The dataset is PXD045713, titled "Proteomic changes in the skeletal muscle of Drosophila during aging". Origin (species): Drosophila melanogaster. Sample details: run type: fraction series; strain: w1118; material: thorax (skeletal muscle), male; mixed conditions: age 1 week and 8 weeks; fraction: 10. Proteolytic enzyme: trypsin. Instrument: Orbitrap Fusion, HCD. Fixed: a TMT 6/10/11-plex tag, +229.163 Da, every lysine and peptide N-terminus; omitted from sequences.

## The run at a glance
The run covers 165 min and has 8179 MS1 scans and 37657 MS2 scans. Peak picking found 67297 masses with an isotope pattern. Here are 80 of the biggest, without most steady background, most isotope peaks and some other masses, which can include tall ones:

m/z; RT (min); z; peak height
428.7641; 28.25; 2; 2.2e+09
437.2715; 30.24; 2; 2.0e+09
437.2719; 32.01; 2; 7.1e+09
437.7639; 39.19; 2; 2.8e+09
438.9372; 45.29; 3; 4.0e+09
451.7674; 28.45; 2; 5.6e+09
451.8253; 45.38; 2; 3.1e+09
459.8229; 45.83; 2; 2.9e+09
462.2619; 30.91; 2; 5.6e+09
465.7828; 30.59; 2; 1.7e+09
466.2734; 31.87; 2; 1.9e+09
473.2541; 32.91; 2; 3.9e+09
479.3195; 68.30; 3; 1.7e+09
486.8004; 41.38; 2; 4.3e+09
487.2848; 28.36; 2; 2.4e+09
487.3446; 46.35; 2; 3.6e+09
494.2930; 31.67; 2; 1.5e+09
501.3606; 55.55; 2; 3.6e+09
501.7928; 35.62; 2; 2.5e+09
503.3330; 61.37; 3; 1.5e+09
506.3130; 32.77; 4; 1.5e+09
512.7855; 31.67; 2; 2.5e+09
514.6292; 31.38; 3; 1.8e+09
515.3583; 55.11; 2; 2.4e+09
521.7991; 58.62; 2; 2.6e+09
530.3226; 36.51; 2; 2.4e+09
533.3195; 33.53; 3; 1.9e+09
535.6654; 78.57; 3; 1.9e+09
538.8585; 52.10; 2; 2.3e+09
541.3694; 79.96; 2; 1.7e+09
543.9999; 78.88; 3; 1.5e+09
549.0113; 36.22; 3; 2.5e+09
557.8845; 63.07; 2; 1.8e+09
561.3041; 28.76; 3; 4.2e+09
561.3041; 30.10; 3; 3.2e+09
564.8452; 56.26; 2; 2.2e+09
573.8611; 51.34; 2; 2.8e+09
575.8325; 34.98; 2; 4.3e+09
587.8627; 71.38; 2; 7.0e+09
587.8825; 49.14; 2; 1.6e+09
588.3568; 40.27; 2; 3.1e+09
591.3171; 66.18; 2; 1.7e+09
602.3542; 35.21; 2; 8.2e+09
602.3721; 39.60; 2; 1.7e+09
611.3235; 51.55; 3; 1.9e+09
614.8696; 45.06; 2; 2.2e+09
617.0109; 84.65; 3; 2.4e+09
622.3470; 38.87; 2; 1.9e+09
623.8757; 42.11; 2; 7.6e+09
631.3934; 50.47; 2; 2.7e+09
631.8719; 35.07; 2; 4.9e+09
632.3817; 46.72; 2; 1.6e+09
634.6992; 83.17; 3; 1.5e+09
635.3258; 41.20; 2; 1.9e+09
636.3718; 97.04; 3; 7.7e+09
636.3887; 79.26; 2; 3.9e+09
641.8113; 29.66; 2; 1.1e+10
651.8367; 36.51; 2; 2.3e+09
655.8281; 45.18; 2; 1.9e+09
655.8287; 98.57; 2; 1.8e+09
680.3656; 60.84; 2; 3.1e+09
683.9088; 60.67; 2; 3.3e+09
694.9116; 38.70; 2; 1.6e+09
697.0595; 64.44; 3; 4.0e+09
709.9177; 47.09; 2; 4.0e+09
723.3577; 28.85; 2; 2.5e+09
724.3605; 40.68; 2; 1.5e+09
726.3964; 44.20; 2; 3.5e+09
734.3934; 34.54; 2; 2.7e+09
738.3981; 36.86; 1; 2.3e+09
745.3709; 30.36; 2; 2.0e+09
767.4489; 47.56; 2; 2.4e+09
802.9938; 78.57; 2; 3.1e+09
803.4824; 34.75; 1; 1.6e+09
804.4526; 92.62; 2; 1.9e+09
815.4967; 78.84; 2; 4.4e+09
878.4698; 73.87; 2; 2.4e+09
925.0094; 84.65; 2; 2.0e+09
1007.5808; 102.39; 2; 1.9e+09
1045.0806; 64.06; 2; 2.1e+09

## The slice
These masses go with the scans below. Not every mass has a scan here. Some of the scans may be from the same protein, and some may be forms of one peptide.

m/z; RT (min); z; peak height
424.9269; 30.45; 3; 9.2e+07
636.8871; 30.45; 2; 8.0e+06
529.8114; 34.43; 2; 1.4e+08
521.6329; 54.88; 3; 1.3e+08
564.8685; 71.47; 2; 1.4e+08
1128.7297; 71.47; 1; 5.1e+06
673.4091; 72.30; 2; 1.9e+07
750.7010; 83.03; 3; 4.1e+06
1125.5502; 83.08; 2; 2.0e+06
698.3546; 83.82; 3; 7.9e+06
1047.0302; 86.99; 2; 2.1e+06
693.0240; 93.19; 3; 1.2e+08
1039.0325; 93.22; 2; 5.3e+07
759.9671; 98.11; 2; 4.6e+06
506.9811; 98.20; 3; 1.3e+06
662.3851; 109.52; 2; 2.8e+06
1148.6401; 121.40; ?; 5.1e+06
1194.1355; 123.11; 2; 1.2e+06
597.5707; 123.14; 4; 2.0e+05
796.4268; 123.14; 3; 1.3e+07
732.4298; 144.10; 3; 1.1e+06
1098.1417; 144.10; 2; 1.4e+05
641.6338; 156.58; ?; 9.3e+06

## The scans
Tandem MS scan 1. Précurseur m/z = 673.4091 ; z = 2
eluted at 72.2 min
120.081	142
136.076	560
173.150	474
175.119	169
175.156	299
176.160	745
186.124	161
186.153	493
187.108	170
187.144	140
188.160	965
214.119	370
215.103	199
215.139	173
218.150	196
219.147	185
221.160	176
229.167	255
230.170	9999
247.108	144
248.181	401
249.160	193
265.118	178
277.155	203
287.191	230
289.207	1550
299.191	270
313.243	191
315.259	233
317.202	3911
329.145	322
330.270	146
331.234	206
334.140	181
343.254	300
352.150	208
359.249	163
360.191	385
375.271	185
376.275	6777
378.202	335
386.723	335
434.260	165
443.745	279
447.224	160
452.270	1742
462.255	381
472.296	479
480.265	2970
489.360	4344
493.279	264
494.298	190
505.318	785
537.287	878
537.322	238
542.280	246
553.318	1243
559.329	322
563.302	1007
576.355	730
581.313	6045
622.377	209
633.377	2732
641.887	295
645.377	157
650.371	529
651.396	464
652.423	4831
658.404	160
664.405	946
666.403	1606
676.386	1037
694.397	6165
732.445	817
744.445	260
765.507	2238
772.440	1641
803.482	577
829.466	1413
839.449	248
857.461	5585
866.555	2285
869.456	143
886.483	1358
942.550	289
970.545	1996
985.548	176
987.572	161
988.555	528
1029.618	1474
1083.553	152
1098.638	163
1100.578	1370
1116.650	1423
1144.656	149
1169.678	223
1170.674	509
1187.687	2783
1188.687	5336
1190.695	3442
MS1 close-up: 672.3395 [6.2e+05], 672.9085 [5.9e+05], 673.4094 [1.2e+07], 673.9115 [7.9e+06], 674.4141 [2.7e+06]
Interpretation: SYTLYLK (99%)
Interpreted peaks: y1 = 376.275, y2 = 489.360, y3 = 652.423, y4 = 765.507, y5 = 866.555, y6 = 1029.618, b1 = 317.202, b2 = 480.265, b3 = 581.313, b4 = 694.397, b5 = 857.461, b6 = 970.545, y1-NH3 = 359.249, b2-H2O = 462.255, b3-H2O = 563.302, b4-H2O = 676.386, b5-H2O = 839.449, a1 = 289.207, a2 = 452.270, a3 = 553.318, a4 = 666.403, a5 = 829.466, a6 = 942.550, parent-H2O++ = 664.405, internal-TL-CO = 187.144, internal-TL = 215.139, internal-YT-H2O = 247.108, internal-LY-CO = 249.160, internal-YT = 265.118, internal-LY = 277.155, internal-YTL-H2O = 360.191, internal-YTL = 378.202, Imm-Y = 136.076, tag ion = 230.170

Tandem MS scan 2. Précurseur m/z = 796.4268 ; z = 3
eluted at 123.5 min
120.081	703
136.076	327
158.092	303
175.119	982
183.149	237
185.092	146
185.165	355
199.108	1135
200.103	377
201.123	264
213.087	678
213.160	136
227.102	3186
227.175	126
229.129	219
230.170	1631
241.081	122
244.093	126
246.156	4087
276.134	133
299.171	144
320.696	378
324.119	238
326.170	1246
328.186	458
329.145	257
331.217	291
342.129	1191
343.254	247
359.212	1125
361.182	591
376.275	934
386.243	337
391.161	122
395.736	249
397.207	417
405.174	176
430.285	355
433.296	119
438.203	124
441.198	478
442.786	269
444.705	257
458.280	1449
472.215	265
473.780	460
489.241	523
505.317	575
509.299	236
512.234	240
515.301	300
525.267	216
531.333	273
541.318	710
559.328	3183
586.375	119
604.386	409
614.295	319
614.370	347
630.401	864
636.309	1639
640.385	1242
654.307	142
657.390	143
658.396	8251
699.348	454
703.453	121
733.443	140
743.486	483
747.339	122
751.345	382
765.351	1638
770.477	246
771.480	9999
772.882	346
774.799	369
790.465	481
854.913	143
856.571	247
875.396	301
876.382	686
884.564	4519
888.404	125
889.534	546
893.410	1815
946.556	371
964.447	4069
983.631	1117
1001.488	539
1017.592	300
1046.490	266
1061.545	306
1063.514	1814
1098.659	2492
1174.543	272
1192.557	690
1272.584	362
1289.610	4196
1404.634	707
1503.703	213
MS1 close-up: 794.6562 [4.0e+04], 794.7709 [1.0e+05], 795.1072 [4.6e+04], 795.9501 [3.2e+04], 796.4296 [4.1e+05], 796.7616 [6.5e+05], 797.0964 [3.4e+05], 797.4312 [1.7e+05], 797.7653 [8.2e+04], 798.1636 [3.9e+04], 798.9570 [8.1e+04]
Interpretation: EVTVLLVDPEVAQEFQDAR (99%)
Interpreted peaks: y1 = 175.119, y2 = 246.156, y3 = 361.182, y4 = 489.241, y5 = 636.309, y6 = 765.351, y7 = 893.410, y8 = 964.447, y9 = 1063.514, y10 = 1192.557, y11 = 1289.610, y12 = 1404.634, y13 = 1503.703, b1 = 359.212, b2 = 458.280, b3 = 559.328, b4 = 658.396, b5 = 771.480, b6 = 884.564, b7 = 983.631, b8 = 1098.659, y1-NH3 = 158.092, y2-NH3 = 229.129, y4-NH3 = 472.215, y6-H2O = 747.339, y7-H2O = 875.396, y7-NH3 = 876.382, y7-H2O++ = 438.203, y9-NH3 = 1046.490, y10-H2O = 1174.543, y11-NH3 = 1272.584, b3-H2O = 541.318, b4-H2O = 640.385, a1 = 331.217, a2 = 430.285, a3 = 531.333, a4 = 630.401, a5 = 743.486, a6 = 856.571, internal-DP-CO = 185.092, internal-VL-CO = 185.165, internal-PE-CO = 199.108, internal-AQ = 200.103, internal-VT = 201.123, internal-DP = 213.087, internal-VL = 213.160, internal-PE = 227.102, internal-LL = 227.175, internal-QD = 244.093, internal-FQ = 276.134, internal-VAQ = 299.171, internal-DPE-H2O = 324.119, internal-PEV = 326.170, internal-LVD = 328.186, internal-AQE = 329.145, internal-DPE = 342.129, internal-FQD = 391.161, internal-PEVA = 397.207, internal-QEF = 405.174, internal-VDPE = 441.198, internal-PEVAQ = 525.267, internal-PEVAQE = 654.307, Imm-F = 120.081, tag ion = 230.170

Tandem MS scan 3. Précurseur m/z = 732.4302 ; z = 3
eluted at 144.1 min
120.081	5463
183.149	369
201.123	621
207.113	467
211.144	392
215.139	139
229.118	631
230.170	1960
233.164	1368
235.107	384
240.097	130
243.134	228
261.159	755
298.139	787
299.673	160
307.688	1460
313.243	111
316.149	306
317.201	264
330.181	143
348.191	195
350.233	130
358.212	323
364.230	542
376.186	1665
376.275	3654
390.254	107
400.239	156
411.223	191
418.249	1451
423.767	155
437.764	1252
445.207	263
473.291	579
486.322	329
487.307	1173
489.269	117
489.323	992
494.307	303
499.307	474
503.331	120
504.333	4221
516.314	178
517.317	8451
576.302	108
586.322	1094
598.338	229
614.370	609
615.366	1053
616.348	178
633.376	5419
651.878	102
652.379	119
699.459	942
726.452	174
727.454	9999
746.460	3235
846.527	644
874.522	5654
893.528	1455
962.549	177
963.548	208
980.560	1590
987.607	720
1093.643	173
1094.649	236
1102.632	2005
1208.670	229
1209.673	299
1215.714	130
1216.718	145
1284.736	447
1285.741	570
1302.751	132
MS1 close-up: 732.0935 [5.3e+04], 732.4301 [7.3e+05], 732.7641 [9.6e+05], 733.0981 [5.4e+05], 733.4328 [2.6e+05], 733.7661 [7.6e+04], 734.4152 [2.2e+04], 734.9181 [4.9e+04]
Interpretation: STVPIFIDLSFLEQK (99%)
Interpreted peaks: y1 = 376.275, y2 = 504.333, y3 = 633.376, y4 = 746.460, y5 = 893.528, y6 = 980.560, y7 = 1093.643, y8 = 1208.670, b1 = 317.201, b2 = 418.249, b3 = 517.317, b4 = 614.370, b5 = 727.454, b6 = 874.522, b7 = 987.607, b8 = 1102.632, b9 = 1215.714, b10 = 1302.751, y2-H2O = 486.322, y2-NH3 = 487.307, y3-H2O = 615.366, y3-NH3 = 616.348, y6-H2O = 962.549, y9-H2O++ = 652.379, b2-H2O = 400.239, b3-H2O = 499.307, b10-H2O = 1284.736, a2 = 390.254, a3 = 489.323, a5 = 699.459, a6 = 846.527, internal-PI-CO = 183.149, internal-TV = 201.123, internal-SF-CO = 207.113, internal-PI = 211.144, internal-LE-CO = 215.139, internal-ID = 229.118, internal-IF-CO = 233.164, internal-SF = 235.107, internal-LE = 243.134, internal-IF = 261.159, internal-DLS-H2O = 298.139, internal-DLS = 316.149, internal-LSF-H2O = 330.181, internal-LSF = 348.191, internal-PIF = 358.212, internal-FID = 376.186, internal-IFID = 489.269, internal-PIFID = 586.322, Imm-F = 120.081, tag ion = 230.170, y6-H2O iso1 = 963.548, y7 iso1 = 1094.649, y8 iso1 = 1209.673, b9 iso1 = 1216.718, b10-H2O iso1 = 1285.741

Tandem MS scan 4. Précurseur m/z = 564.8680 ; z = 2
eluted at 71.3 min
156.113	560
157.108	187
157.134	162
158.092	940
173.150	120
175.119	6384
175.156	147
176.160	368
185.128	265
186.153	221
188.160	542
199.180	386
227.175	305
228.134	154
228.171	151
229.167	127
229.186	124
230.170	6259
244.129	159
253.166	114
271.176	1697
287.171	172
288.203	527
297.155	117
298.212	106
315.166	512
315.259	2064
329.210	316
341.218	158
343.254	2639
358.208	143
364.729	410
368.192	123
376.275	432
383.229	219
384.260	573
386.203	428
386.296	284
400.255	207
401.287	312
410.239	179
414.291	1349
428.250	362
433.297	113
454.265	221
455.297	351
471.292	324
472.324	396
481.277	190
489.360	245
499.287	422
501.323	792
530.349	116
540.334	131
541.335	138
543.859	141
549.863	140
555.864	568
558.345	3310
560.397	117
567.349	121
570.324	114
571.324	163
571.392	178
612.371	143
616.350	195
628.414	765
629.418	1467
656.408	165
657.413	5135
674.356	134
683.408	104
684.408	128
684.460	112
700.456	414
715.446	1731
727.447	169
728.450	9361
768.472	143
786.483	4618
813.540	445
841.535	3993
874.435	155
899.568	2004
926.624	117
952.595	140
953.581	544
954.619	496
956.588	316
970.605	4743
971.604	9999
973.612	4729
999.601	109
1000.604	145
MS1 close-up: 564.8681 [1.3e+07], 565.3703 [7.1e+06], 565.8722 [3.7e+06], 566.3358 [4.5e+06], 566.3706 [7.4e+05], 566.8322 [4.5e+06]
Interpretation: LASGVALLR (99%)
Interpreted peaks: y1 = 175.119, y2 = 288.203, y3 = 401.287, y4 = 472.324, y5 = 571.392, y6 = 628.414, y7 = 715.446, y8 = 786.483, b1 = 343.254, b2 = 414.291, b3 = 501.323, b4 = 558.345, b5 = 657.413, b6 = 728.450, b7 = 841.535, b8 = 954.619, y1-H2O = 157.108, y1-NH3 = 158.092, y2-NH3 = 271.176, y3-NH3 = 384.260, y4-NH3 = 455.297, y8-H2O = 768.472, b4-H2O = 540.334, a1 = 315.259, a2 = 386.296, a4 = 530.349, a5 = 629.418, a6 = 700.456, a7 = 813.540, a8 = 926.624, parent-H2O++ = 555.864, internal-AL-CO = 157.134, internal-AL = 185.128, internal-LL-CO = 199.180, internal-LL = 227.175, internal-GVA = 228.134, internal-SGV = 244.129, internal-ALL = 298.212, internal-ASGV = 315.166, internal-GVAL = 341.218, tag ion = 230.170

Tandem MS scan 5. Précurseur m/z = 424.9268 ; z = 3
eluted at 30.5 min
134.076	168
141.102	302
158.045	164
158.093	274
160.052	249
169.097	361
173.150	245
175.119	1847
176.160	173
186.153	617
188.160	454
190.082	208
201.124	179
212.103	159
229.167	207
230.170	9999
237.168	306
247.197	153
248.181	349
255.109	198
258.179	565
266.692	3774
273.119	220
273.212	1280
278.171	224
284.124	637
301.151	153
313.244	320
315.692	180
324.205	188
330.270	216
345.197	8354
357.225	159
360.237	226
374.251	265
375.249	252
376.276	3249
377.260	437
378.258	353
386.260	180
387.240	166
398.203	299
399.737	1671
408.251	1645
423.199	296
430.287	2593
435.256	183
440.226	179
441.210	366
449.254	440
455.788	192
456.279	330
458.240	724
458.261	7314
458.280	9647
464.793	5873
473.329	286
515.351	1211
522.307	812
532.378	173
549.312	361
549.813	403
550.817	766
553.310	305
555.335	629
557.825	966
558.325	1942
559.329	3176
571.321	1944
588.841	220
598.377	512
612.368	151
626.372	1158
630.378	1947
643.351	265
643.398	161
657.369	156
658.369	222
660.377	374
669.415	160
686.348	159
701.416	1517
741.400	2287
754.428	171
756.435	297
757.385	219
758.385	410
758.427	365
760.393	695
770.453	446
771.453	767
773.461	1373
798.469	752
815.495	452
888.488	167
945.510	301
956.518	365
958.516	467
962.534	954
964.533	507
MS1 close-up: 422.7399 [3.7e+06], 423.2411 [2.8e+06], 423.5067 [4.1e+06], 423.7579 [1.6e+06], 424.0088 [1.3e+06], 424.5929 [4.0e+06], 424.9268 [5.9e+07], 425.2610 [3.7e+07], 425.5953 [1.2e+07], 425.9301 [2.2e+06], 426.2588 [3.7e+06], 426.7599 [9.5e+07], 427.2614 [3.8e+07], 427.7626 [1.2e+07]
Interpretation: DLPADRK (99%)
Interpreted peaks: y1 = 376.276, y2 = 532.378, y2++ = 266.692, y3++ = 324.205, y5 = 815.495, y5++ = 408.251, y6++ = 464.793, b1 = 345.197, b2 = 458.280, b3 = 555.335, b4 = 626.372, b5 = 741.400, b6++ = 449.254, y2-NH3 = 515.351, y2-NH3++ = 258.179, y3-NH3 = 630.378, y3-NH3++ = 315.692, y4-NH3 = 701.416, y5-NH3 = 798.469, y5-NH3++ = 399.737, y6-H2O++ = 455.788, y6-NH3++ = 456.279, a2 = 430.287, a4 = 598.377, internal-PA-CO = 141.102, internal-PA = 169.097, internal-PAD = 284.124, internal-PADR = 440.226, tag ion = 230.170

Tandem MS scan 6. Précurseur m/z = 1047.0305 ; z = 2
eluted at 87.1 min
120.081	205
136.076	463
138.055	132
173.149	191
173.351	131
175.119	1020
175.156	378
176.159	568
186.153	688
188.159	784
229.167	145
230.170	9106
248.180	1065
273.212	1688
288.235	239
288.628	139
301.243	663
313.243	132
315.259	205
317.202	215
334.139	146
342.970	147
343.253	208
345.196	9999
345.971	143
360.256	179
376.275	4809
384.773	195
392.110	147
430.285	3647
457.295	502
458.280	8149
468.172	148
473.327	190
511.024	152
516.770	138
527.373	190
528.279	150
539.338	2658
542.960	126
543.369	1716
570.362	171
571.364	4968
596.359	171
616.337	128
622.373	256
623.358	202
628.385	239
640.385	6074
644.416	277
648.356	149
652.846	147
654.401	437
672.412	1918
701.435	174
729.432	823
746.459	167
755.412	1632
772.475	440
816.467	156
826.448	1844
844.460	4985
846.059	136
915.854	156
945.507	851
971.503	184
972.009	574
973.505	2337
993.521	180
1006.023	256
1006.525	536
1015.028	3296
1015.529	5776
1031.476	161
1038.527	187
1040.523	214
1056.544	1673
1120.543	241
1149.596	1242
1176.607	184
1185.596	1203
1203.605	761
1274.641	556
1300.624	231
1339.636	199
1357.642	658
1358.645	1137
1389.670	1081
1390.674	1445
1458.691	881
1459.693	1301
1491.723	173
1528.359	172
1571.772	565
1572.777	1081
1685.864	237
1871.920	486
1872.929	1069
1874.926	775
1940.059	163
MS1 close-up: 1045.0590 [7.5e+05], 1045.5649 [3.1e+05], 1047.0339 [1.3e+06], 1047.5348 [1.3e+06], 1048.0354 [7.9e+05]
Interpretation: DIITGDEM[+15.9949]FADTYK (99%)
Interpreted peaks: y1 = 376.275, y2 = 539.338, y3 = 640.385, y4 = 755.412, y5 = 826.448, b1 = 345.196, b2 = 458.280, b3 = 571.364, b4 = 672.412, b5 = 729.432, b6 = 844.460, b7 = 973.505, b8 = 1120.543, y3-H2O = 622.373, y3-NH3 = 623.358, y8-CH4SO = 1185.596, y9-CH4SO = 1300.624, y10-CH4SO = 1357.642, y11-CH4SO = 1458.691, y12-CH4SO = 1571.772, b4-H2O = 654.401, b8-CH4SO = 1056.544, b9-CH4SO = 1203.605, b10-CH4SO = 1274.641, b11-CH4SO = 1389.670, a1 = 317.202, a2 = 430.285, a3 = 543.369, a4 = 644.416, a5 = 701.435, a6 = 816.467, a7 = 945.507, parent-CH4SO++ = 1015.028, internal-FAD = 334.139, internal-DEM[+15.9949] = 392.110, Imm-F = 120.081, Imm-Y = 136.076, tag ion = 230.170, parent-CH4SO++ iso1 = 1015.529, b11-CH4SO iso1 = 1390.674, y11-CH4SO iso1 = 1459.693

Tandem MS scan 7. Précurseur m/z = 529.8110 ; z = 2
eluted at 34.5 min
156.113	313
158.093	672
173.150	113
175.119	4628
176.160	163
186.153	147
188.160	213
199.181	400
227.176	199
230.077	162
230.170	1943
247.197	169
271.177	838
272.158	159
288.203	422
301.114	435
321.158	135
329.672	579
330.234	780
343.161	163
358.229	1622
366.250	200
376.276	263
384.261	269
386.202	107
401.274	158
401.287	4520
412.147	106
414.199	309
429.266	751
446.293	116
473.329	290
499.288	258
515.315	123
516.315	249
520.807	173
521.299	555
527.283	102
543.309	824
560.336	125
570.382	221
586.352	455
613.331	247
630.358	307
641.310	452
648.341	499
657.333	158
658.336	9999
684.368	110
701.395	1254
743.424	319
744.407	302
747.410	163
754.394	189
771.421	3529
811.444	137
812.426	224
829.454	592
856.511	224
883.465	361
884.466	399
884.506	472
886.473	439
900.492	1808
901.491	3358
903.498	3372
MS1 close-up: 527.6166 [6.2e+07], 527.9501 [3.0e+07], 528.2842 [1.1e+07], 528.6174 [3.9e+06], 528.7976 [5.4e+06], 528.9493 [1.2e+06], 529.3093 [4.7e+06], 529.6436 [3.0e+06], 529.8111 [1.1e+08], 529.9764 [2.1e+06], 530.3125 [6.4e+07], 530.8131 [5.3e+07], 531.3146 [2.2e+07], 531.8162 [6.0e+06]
Interpretation: QANDLIR (99%)
Interpreted peaks: y1 = 175.119, y2 = 288.203, y3 = 401.287, y4 = 516.315, y5 = 630.358, y6 = 701.395, b1 = 358.229, b2 = 429.266, b3 = 543.309, b4 = 658.336, b5 = 771.421, b6 = 884.506, y1-NH3 = 158.093, y2-NH3 = 271.177, y3-NH3 = 384.261, y4-NH3 = 499.288, y5-NH3 = 613.331, y6-NH3 = 684.368, b4-NH3 = 641.310, b5-NH3 = 754.394, a1 = 330.234, a2 = 401.274, a3 = 515.315, a5 = 743.424, a6 = 856.511, parent-H2O++ = 520.807, parent-NH3++ = 521.299, internal-LI-CO = 199.181, internal-LI = 227.176, internal-ND = 230.077, internal-AND = 301.114, internal-NDL = 343.161, internal-ANDL = 414.199, tag ion = 230.170

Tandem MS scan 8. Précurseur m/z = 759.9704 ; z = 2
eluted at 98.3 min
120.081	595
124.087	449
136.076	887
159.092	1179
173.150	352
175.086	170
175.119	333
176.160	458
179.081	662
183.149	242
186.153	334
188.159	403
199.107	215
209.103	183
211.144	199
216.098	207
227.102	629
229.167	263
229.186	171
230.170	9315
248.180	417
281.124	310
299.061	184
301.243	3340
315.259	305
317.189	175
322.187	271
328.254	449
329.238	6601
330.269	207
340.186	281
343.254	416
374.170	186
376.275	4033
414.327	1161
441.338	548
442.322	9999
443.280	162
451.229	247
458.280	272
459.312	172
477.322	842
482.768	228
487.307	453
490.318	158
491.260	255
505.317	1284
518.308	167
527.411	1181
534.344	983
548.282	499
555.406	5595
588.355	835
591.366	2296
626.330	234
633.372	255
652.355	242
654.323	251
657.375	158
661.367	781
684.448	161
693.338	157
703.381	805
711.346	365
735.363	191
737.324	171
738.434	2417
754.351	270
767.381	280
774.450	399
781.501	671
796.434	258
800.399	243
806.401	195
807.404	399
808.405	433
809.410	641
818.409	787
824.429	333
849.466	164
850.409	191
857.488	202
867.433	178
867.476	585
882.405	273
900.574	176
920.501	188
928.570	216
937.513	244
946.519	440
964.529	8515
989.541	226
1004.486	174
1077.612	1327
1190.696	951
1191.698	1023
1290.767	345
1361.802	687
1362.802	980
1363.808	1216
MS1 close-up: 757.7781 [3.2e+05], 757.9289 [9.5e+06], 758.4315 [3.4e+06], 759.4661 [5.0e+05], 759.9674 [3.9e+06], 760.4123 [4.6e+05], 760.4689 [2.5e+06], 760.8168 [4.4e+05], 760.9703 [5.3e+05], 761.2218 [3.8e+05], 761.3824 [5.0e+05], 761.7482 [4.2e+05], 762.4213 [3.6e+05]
Interpretation: VLLPEFGGTK (99%)
Interpreted peaks: y1 = 376.275, y2 = 477.322, y3 = 534.344, y4 = 591.366, y5 = 738.434, y6 = 867.476, y7 = 964.529, y7++ = 482.768, y8 = 1077.612, y9 = 1190.696, b1 = 329.238, b2 = 442.322, b3 = 555.406, b5 = 781.501, b6 = 928.570, y2-H2O = 459.312, y6-H2O = 849.466, y7-H2O = 946.519, a1 = 301.243, a2 = 414.327, a3 = 527.411, a6 = 900.574, internal-LP-CO = 183.149, internal-PE-CO = 199.107, internal-LP = 211.144, internal-GGT = 216.098, internal-PE = 227.102, internal-LPE = 340.186, internal-PEF = 374.170, Imm-F = 120.081, tag ion = 230.170, y9 iso1 = 1191.698

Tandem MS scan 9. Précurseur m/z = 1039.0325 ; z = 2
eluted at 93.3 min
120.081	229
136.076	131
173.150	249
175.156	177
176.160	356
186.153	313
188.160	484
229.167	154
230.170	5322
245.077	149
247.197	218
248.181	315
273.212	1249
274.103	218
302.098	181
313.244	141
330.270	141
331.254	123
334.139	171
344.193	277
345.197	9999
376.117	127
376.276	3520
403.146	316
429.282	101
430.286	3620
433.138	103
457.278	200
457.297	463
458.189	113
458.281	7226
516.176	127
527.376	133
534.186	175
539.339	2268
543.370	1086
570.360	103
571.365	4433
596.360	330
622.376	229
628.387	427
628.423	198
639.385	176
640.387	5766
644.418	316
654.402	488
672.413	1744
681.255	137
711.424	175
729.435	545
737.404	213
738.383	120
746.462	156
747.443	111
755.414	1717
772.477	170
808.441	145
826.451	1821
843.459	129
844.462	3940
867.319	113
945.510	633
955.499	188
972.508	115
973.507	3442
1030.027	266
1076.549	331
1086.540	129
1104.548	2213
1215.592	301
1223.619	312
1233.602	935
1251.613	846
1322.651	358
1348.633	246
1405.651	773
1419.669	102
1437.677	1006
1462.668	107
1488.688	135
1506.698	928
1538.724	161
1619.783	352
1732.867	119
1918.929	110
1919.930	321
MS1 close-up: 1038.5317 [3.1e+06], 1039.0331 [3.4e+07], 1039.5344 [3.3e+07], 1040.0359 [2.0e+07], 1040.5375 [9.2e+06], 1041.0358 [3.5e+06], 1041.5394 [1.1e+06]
Against scan 6, this peptide measures about 16.00 Da lighter. Shared peaks include scan 6's b5, b6, b7, y1, y2, y3, y4 and y5. Shifted by that mass: scan 6's b8 to 1104.548.
Interpretation: DIITGDEMFADTYK (99%)
Interpreted peaks: y1 = 376.276, y2 = 539.339, y3 = 640.387, y4 = 755.414, y5 = 826.451, y8 = 1233.602, y9 = 1348.633, y10 = 1405.651, y11 = 1506.698, y12 = 1619.783, y13 = 1732.867, b1 = 345.197, b2 = 458.281, b3 = 571.365, b4 = 672.413, b5 = 729.435, b6 = 844.462, b7 = 973.507, b8 = 1104.548, b9 = 1251.613, b10 = 1322.651, b11 = 1437.677, b12 = 1538.724, y3-H2O = 622.376, y4-H2O = 737.404, y4-NH3 = 738.383, y5-H2O = 808.441, y8-H2O = 1215.592, y11-H2O = 1488.688, b4-H2O = 654.402, b5-H2O = 711.424, b7-H2O = 955.499, b8-H2O = 1086.540, b11-H2O = 1419.669, a2 = 430.286, a3 = 543.370, a4 = 644.418, a7 = 945.510, a8 = 1076.549, a9 = 1223.619, parent-H2O++ = 1030.027, internal-DE = 245.077, internal-TGD = 274.103, internal-GDE = 302.098, internal-FAD = 334.139, internal-DEM = 376.117, internal-TGDE = 403.146, internal-GDEM = 433.138, Imm-F = 120.081, Imm-Y = 136.076, tag ion = 230.170

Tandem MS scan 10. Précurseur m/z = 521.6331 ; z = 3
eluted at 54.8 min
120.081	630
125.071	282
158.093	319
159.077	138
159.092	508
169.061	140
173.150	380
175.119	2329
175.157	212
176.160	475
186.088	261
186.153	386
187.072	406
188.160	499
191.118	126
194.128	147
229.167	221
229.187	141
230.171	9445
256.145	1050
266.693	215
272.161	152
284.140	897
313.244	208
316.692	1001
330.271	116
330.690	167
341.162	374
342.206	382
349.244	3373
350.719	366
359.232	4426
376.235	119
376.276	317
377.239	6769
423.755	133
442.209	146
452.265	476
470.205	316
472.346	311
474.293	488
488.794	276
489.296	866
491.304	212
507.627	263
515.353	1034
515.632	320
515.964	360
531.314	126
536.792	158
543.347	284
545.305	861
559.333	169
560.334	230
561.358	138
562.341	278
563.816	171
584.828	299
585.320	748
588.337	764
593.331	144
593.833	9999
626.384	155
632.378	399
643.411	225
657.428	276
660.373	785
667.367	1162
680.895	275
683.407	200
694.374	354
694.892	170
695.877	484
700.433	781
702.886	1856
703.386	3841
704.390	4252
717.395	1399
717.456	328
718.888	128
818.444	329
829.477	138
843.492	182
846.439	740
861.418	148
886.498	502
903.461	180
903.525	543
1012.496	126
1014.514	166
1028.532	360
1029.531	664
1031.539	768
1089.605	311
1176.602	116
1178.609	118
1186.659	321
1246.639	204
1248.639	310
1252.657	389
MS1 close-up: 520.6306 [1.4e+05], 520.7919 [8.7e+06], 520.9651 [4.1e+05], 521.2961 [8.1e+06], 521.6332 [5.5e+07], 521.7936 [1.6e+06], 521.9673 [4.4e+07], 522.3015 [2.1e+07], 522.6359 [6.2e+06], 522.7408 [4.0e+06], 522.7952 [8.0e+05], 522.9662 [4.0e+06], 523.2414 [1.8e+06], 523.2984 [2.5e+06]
Interpretation: SATIDEANKR (35%)
Interpreted peaks: y1 = 175.119, y2++ = 266.693, y4 = 717.456, y4++ = 359.232, y5++ = 423.755, y8++ = 588.337, b3 = 489.296, b5 = 717.395, b6 = 846.439, b8 = 1031.539, b9++ = 694.892, y1-NH3 = 158.093, y2-NH3 = 515.353, y4-NH3 = 700.433, y4-NH3++ = 350.719, y5-NH3 = 829.477, b8-NH3 = 1014.514, a6 = 818.444, parent-H2O+++ = 515.632, parent-NH3+++ = 515.964, tag ion = 230.171

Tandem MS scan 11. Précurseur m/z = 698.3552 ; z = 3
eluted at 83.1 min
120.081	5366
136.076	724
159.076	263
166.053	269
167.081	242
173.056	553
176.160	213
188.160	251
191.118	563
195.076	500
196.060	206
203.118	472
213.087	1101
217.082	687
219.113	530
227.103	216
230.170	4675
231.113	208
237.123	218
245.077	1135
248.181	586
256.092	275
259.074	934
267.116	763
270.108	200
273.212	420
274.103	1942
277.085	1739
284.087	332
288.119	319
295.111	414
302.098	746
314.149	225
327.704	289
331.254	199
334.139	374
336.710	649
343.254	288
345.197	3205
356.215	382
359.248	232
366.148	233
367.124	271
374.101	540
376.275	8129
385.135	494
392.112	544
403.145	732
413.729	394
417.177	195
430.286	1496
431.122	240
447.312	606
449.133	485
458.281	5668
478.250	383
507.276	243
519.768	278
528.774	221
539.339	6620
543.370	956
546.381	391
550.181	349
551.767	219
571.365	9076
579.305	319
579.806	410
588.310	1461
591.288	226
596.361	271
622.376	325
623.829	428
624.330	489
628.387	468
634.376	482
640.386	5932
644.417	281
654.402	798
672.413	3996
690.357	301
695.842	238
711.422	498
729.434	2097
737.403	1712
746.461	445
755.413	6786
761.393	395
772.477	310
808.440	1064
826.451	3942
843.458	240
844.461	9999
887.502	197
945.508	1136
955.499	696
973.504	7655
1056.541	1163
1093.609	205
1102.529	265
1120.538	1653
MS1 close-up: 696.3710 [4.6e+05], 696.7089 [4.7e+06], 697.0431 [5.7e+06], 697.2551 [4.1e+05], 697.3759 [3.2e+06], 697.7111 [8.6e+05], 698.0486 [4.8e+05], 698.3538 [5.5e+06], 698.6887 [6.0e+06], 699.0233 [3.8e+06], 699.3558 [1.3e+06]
Same neutral mass as scan 6, at another charge, but 4 min earlier. The peaks in common include that scan's b6, b7, b8, y1, y2, y3, y4 and y5.
Interpretation: DIITGDEM[+15.9949]FADTYK (99%)
Interpreted peaks: y1 = 376.275, y2 = 539.339, y3 = 640.386, y4 = 755.413, y5 = 826.451, y5++ = 413.729, b1 = 345.197, b2 = 458.281, b3 = 571.365, b4 = 672.413, b5 = 729.434, b6 = 844.461, b7 = 973.504, b8 = 1120.538, y1-NH3 = 359.248, y3-H2O = 622.376, y4-H2O = 737.403, y5-H2O = 808.440, b4-H2O = 654.402, b5-H2O = 711.422, b7-H2O = 955.499, b8-CH4SO = 1056.541, b8-H2O = 1102.529, a2 = 430.286, a3 = 543.370, a4 = 644.417, a7 = 945.508, internal-TG = 159.076, internal-GD = 173.056, internal-FA-CO = 191.118, internal-DT = 217.082, internal-FA = 219.113, internal-DE = 245.077, internal-TGD-H2O = 256.092, internal-EM[+15.9949]-H2O = 259.074, internal-M[+15.9949]F-CO = 267.116, internal-ADT-H2O = 270.108, internal-TGD = 274.103, internal-EM[+15.9949] = 277.085, internal-GDE-H2O = 284.087, internal-ADT = 288.119, internal-M[+15.9949]F = 295.111, internal-GDE = 302.098, internal-FAD = 334.139, internal-M[+15.9949]FA = 366.148, internal-DEM[+15.9949]-H2O = 374.101, internal-DEM[+15.9949] = 392.112, internal-TGDE = 403.145, internal-GDEM[+15.9949] = 449.133, Imm-F = 120.081, Imm-Y = 136.076, tag ion = 230.170

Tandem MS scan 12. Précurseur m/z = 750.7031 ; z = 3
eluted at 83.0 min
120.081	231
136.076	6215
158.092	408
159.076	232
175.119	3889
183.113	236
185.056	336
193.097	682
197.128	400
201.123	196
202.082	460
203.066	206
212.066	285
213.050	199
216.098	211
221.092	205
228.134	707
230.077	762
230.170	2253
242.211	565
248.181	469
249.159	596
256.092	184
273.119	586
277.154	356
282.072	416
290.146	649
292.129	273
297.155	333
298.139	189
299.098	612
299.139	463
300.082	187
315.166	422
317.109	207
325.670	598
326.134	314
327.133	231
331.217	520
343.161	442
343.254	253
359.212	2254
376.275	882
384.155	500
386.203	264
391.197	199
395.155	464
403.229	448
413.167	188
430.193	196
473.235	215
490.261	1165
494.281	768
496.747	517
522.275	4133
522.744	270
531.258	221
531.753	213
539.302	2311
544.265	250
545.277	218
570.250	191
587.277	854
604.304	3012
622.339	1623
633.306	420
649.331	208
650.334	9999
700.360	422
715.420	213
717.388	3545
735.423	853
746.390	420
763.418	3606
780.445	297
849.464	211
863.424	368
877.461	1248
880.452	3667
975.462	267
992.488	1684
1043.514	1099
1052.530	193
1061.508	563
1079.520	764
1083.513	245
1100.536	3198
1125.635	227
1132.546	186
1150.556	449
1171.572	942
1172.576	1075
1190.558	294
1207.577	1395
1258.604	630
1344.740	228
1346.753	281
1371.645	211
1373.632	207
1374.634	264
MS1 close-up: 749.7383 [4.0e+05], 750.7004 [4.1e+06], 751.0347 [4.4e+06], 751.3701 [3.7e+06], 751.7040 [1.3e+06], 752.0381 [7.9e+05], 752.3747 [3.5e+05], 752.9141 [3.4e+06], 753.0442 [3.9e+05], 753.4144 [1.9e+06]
Interpretation: EYQLNDSAGYYLNSLDR (99%)
Interpreted peaks: y1 = 175.119, y2 = 290.146, y3 = 403.229, y4 = 490.261, y5 = 604.304, y6 = 717.388, y7 = 880.452, y8 = 1043.514, y9 = 1100.536, y10 = 1171.572, y11 = 1258.604, y12 = 1373.632, b1 = 359.212, b2 = 522.275, b3 = 650.334, b4 = 763.418, b5 = 877.461, b6 = 992.488, b7 = 1079.520, b8 = 1150.556, b9 = 1207.577, y1-NH3 = 158.092, y2-NH3 = 273.119, y3-NH3 = 386.203, y4-NH3 = 473.235, y5-NH3 = 587.277, y6-NH3 = 700.360, y7-NH3 = 863.424, y9-NH3 = 1083.513, b3-NH3 = 633.306, b4-NH3 = 746.390, b6-NH3 = 975.462, b7-H2O = 1061.508, b8-H2O = 1132.546, b9-NH3 = 1190.558, a1 = 331.217, a2 = 494.281, a3 = 622.339, a4 = 735.423, a5 = 849.464, internal-SA = 159.076, internal-SL-H2O = 183.113, internal-DS-H2O = 185.056, internal-GY-CO = 193.097, internal-SL = 201.123, internal-NS = 202.082, internal-DS = 203.066, internal-SAG = 216.098, internal-GY = 221.092, internal-LN = 228.134, internal-ND = 230.077, internal-YL-CO = 249.159, internal-YL = 277.154, internal-YQ = 292.129, internal-LNS-H2O = 297.155, internal-NDS-H2O = 299.098, internal-YY-CO = 299.139, internal-LNS = 315.166, internal-NDS = 317.109, internal-YY = 327.133, internal-LND = 343.161, internal-GYY = 384.155, internal-YLN = 391.197, internal-LNDS = 430.193, Imm-Y = 136.076, tag ion = 230.170, y10 iso1 = 1172.576, y12 iso1 = 1374.634

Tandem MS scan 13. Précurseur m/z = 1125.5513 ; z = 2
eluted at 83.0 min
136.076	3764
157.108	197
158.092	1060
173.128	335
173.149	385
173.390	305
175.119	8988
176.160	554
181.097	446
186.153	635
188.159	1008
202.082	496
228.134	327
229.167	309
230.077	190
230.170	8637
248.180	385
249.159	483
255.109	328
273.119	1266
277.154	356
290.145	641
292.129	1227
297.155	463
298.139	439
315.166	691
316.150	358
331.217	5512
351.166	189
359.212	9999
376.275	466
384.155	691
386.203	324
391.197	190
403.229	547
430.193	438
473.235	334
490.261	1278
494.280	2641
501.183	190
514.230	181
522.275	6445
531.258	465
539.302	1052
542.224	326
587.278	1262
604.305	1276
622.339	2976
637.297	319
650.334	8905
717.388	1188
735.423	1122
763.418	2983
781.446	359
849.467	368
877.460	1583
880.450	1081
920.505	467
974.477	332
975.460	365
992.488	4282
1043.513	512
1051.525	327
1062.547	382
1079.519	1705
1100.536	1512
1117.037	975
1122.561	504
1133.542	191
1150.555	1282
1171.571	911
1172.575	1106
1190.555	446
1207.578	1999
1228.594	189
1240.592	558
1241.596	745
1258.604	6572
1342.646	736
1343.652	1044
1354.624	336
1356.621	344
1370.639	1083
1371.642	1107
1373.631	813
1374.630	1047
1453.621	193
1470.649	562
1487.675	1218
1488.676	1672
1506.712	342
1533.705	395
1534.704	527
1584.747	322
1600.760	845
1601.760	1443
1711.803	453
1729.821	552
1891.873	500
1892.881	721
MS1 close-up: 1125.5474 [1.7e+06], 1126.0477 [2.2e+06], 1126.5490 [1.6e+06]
Same neutral mass as scan 12, at another charge and at about the same time. Recurring here: scan 12's y5, y6, y7, y8, y9, y10, y11 and y12.
Interpretation: EYQLNDSAGYYLNSLDR (99%)
Interpreted peaks: y1 = 175.119, y2 = 290.145, y3 = 403.229, y4 = 490.261, y5 = 604.305, y6 = 717.388, y7 = 880.450, y8 = 1043.513, y9 = 1100.536, y10 = 1171.571, y11 = 1258.604, y12 = 1373.631, y13 = 1487.675, y14 = 1600.760, y16 = 1891.873, b1 = 359.212, b2 = 522.275, b3 = 650.334, b4 = 763.418, b5 = 877.460, b6 = 992.488, b7 = 1079.519, b8 = 1150.555, b9 = 1207.578, b10 = 1370.639, b11 = 1533.705, y1-H2O = 157.108, y1-NH3 = 158.092, y2-NH3 = 273.119, y3-NH3 = 386.203, y4-NH3 = 473.235, y5-NH3 = 587.278, y11-H2O = 1240.592, y13-NH3 = 1470.649, y15-NH3 = 1711.803, b6-H2O = 974.477, b6-NH3 = 975.460, b9-NH3 = 1190.555, a1 = 331.217, a2 = 494.280, a3 = 622.339, a4 = 735.423, a5 = 849.467, a7 = 1051.525, a8 = 1122.561, a10 = 1342.646, parent-NH3++ = 1117.037, internal-NS = 202.082, internal-LN = 228.134, internal-ND = 230.077, internal-YL-CO = 249.159, internal-YL = 277.154, internal-YQ = 292.129, internal-LNS-H2O = 297.155, internal-SLD-H2O = 298.139, internal-LNS = 315.166, internal-SLD = 316.150, internal-GYY = 384.155, internal-YLN = 391.197, internal-LNDS = 430.193, Imm-Y = 136.076, tag ion = 230.170, y10 iso1 = 1172.575, y11-H2O iso1 = 1241.596, a10 iso1 = 1343.652, b10 iso1 = 1371.642, y12 iso1 = 1374.630, y13 iso1 = 1488.676, b11 iso1 = 1534.704, y14 iso1 = 1601.760, y16 iso1 = 1892.881

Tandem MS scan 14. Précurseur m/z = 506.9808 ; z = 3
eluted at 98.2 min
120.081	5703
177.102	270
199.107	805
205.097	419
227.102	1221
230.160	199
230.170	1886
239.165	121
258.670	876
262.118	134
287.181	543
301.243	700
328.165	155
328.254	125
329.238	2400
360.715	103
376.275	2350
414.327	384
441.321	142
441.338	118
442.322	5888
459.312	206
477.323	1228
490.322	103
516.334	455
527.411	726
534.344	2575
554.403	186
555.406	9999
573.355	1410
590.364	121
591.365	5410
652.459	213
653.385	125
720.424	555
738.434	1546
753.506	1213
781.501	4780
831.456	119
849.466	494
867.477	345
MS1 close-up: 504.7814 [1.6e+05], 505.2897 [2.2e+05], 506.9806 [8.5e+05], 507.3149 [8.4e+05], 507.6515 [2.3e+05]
Same neutral mass as scan 8, in a different charge state and at about the same time. The peaks in common include scan 8's b3, b5, y1, y2, y3, y4, y5 and y6.
Interpretation: VLLPEFGGTK (99%)
Interpreted peaks: y1 = 376.275, y2 = 477.323, y2++ = 239.165, y3 = 534.344, y4 = 591.365, y5 = 738.434, y6 = 867.477, b1 = 329.238, b2 = 442.322, b3 = 555.406, b4 = 652.459, b5 = 781.501, y2-H2O = 459.312, y2-H2O++ = 230.160, y3-H2O = 516.334, y3-H2O++ = 258.670, y4-H2O = 573.355, y4-H2O++ = 287.181, y5-H2O = 720.424, y5-H2O++ = 360.715, y6-H2O = 849.466, a1 = 301.243, a2 = 414.327, a3 = 527.411, a5 = 753.506, internal-FG-CO = 177.102, internal-PE-CO = 199.107, internal-FG = 205.097, internal-PE = 227.102, internal-FGG = 262.118, Imm-F = 120.081, tag ion = 230.170

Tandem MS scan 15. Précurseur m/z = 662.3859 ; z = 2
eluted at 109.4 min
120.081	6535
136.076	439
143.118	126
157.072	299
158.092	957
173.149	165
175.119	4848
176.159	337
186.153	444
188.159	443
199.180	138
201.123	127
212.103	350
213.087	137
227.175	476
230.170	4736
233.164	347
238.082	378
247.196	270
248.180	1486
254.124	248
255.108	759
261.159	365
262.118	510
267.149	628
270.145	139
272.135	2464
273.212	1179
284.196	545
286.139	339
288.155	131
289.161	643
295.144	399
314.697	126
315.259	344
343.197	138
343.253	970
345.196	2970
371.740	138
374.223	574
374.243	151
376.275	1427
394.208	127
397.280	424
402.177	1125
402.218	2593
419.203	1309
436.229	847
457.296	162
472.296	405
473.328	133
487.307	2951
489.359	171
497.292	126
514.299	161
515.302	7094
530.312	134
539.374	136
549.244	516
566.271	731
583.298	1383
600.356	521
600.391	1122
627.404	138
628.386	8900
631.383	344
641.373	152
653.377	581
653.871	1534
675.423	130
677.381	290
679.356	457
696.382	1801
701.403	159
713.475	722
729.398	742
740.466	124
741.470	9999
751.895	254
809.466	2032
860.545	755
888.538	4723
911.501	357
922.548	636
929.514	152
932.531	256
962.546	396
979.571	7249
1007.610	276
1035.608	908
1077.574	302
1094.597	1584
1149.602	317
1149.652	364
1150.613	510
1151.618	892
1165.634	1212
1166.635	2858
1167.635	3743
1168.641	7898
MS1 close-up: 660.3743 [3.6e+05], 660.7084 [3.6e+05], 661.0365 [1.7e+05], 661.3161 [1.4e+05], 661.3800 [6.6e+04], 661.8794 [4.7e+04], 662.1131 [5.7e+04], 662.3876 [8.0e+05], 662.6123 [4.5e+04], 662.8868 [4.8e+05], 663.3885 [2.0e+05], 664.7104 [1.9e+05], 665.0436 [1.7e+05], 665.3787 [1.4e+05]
Interpretation: DGIILFFNR (99%)
Interpreted peaks: y1 = 175.119, y2 = 289.161, y3 = 436.229, y4 = 583.298, y5 = 696.382, y6 = 809.466, y7 = 922.548, y8 = 979.571, b1 = 345.196, b2 = 402.218, b3 = 515.302, b4 = 628.386, b5 = 741.470, b6 = 888.538, b7 = 1035.608, b8 = 1149.652, y1-NH3 = 158.092, y2-NH3 = 272.135, y3-NH3 = 419.203, y4-NH3 = 566.271, y5-NH3 = 679.356, y8-NH3 = 962.546, b3-H2O = 497.292, a2 = 374.223, a3 = 487.307, a4 = 600.391, a5 = 713.475, a6 = 860.545, a7 = 1007.610, parent-H2O++ = 653.377, parent-NH3++ = 653.871, internal-II-CO = 199.180, internal-II = 227.175, internal-LF-CO = 233.164, internal-LF = 261.159, internal-FN = 262.118, internal-FF-CO = 267.149, internal-GII = 284.196, internal-FF = 295.144, internal-ILF = 374.243, internal-GIIL = 397.280, Imm-F = 120.081, tag ion = 230.170

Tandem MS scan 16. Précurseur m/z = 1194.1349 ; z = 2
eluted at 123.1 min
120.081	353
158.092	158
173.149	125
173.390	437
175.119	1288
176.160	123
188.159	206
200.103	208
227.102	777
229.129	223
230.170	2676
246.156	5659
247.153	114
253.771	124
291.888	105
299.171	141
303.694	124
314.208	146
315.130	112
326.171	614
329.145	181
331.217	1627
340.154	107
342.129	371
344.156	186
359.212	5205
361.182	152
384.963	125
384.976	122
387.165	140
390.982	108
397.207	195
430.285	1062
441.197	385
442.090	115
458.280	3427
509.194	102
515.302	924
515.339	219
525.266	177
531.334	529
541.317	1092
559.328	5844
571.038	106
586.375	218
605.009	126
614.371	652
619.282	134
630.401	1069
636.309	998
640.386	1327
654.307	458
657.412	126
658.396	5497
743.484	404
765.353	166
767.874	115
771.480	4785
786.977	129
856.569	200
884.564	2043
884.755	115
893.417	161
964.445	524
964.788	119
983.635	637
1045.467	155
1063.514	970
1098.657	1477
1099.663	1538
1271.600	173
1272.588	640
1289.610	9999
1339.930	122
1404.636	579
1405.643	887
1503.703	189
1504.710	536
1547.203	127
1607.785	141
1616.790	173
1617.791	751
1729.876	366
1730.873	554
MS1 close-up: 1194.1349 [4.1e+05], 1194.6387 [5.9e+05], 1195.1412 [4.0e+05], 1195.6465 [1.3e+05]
The same neutral mass as scan 2, at another charge and at about the same time. Recurring here: that scan's y5, y6, y7, y8, y9, y11, y12 and y13.
Interpretation: EVTVLLVDPEVAQEFQDAR (99%)
Interpreted peaks: y1 = 175.119, y2 = 246.156, y3 = 361.182, y5 = 636.309, y6 = 765.353, y7 = 893.417, y8 = 964.445, y9 = 1063.514, y11 = 1289.610, y12 = 1404.636, y13 = 1503.703, y14 = 1616.790, y15 = 1729.876, b1 = 359.212, b2 = 458.280, b3 = 559.328, b4 = 658.396, b5 = 771.480, b6 = 884.564, b7 = 983.635, b8 = 1098.657, y1-NH3 = 158.092, y2-NH3 = 229.129, y3-NH3 = 344.156, y5-NH3 = 619.282, y11-H2O = 1271.600, y11-NH3 = 1272.588, b3-H2O = 541.317, b4-H2O = 640.386, a1 = 331.217, a2 = 430.285, a3 = 531.334, a4 = 630.401, a5 = 743.484, a6 = 856.569, internal-AQ = 200.103, internal-PE = 227.102, internal-VAQ = 299.171, internal-TVL = 314.208, internal-QDA = 315.130, internal-PEV = 326.171, internal-AQE = 329.145, internal-DPE = 342.129, internal-PEVA = 397.207, internal-VDPE = 441.197, internal-PEVAQ = 525.266, internal-PEVAQE = 654.307, Imm-F = 120.081, tag ion = 230.170, b8 iso1 = 1099.663, y12 iso1 = 1405.643, y15 iso1 = 1730.873

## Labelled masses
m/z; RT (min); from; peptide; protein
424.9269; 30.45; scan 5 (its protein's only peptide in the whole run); DLPADRK; Ugt35B1 (rests on one peptide)
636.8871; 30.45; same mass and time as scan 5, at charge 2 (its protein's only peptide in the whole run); DLPADRK; Ugt35B1 (rests on one peptide)
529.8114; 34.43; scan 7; QANDLIR; anon-EST:Posey113
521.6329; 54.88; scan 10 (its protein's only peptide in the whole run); SATIDEANKR (only a guess); GH04548p (Q7K2W2), if the peptide is right (rests on one peptide)
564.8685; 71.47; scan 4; LASGVALLR; Hsp60A
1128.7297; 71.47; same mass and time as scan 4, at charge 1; LASGVALLR; Hsp60A
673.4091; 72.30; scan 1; SYTLYLK; Tctp
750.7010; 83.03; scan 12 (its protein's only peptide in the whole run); EYQLNDSAGYYLNSLDR; Galphai (rests on one peptide)
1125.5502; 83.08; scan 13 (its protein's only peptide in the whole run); EYQLNDSAGYYLNSLDR; Galphai (rests on one peptide)
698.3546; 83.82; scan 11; DIITGDEM[+15.9949]FADTYK; Tctp
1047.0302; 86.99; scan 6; DIITGDEM[+15.9949]FADTYK; Tctp
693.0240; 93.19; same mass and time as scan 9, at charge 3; DIITGDEMFADTYK; Tctp
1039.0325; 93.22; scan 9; DIITGDEMFADTYK; Tctp
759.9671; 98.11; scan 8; VLLPEFGGTK; 10 kDa heat shock protein, mitochondrial (Q9VU35)
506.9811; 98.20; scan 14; VLLPEFGGTK; 10 kDa heat shock protein, mitochondrial (Q9VU35)
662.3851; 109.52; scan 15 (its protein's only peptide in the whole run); DGIILFFNR; mRpS2 (rests on one peptide)
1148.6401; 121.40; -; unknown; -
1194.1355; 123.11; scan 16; EVTVLLVDPEVAQEFQDAR; anon-EST:Posey113
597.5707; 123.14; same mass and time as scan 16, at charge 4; EVTVLLVDPEVAQEFQDAR; anon-EST:Posey113
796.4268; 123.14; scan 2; EVTVLLVDPEVAQEFQDAR; anon-EST:Posey113
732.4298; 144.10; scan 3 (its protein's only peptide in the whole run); STVPIFIDLSFLEQK; Zasp66 (rests on one peptide)
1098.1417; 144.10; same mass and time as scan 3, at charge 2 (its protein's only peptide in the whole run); STVPIFIDLSFLEQK; Zasp66 (rests on one peptide)
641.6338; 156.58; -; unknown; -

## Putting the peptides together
- Scans 1, 6, 9 and 11: 2 peptides of Translationally-controlled tumor protein homolog (Tctp, Q9VGS2). These scans cover residues 6-19 and 85-91 of its 172 residues.
- Scans 2, 7 and 16: 2 peptides of LD13611p (anon-EST:Posey113, Q9W4R9). These scans cover residues 160-166 and 170-188 of its 436 residues.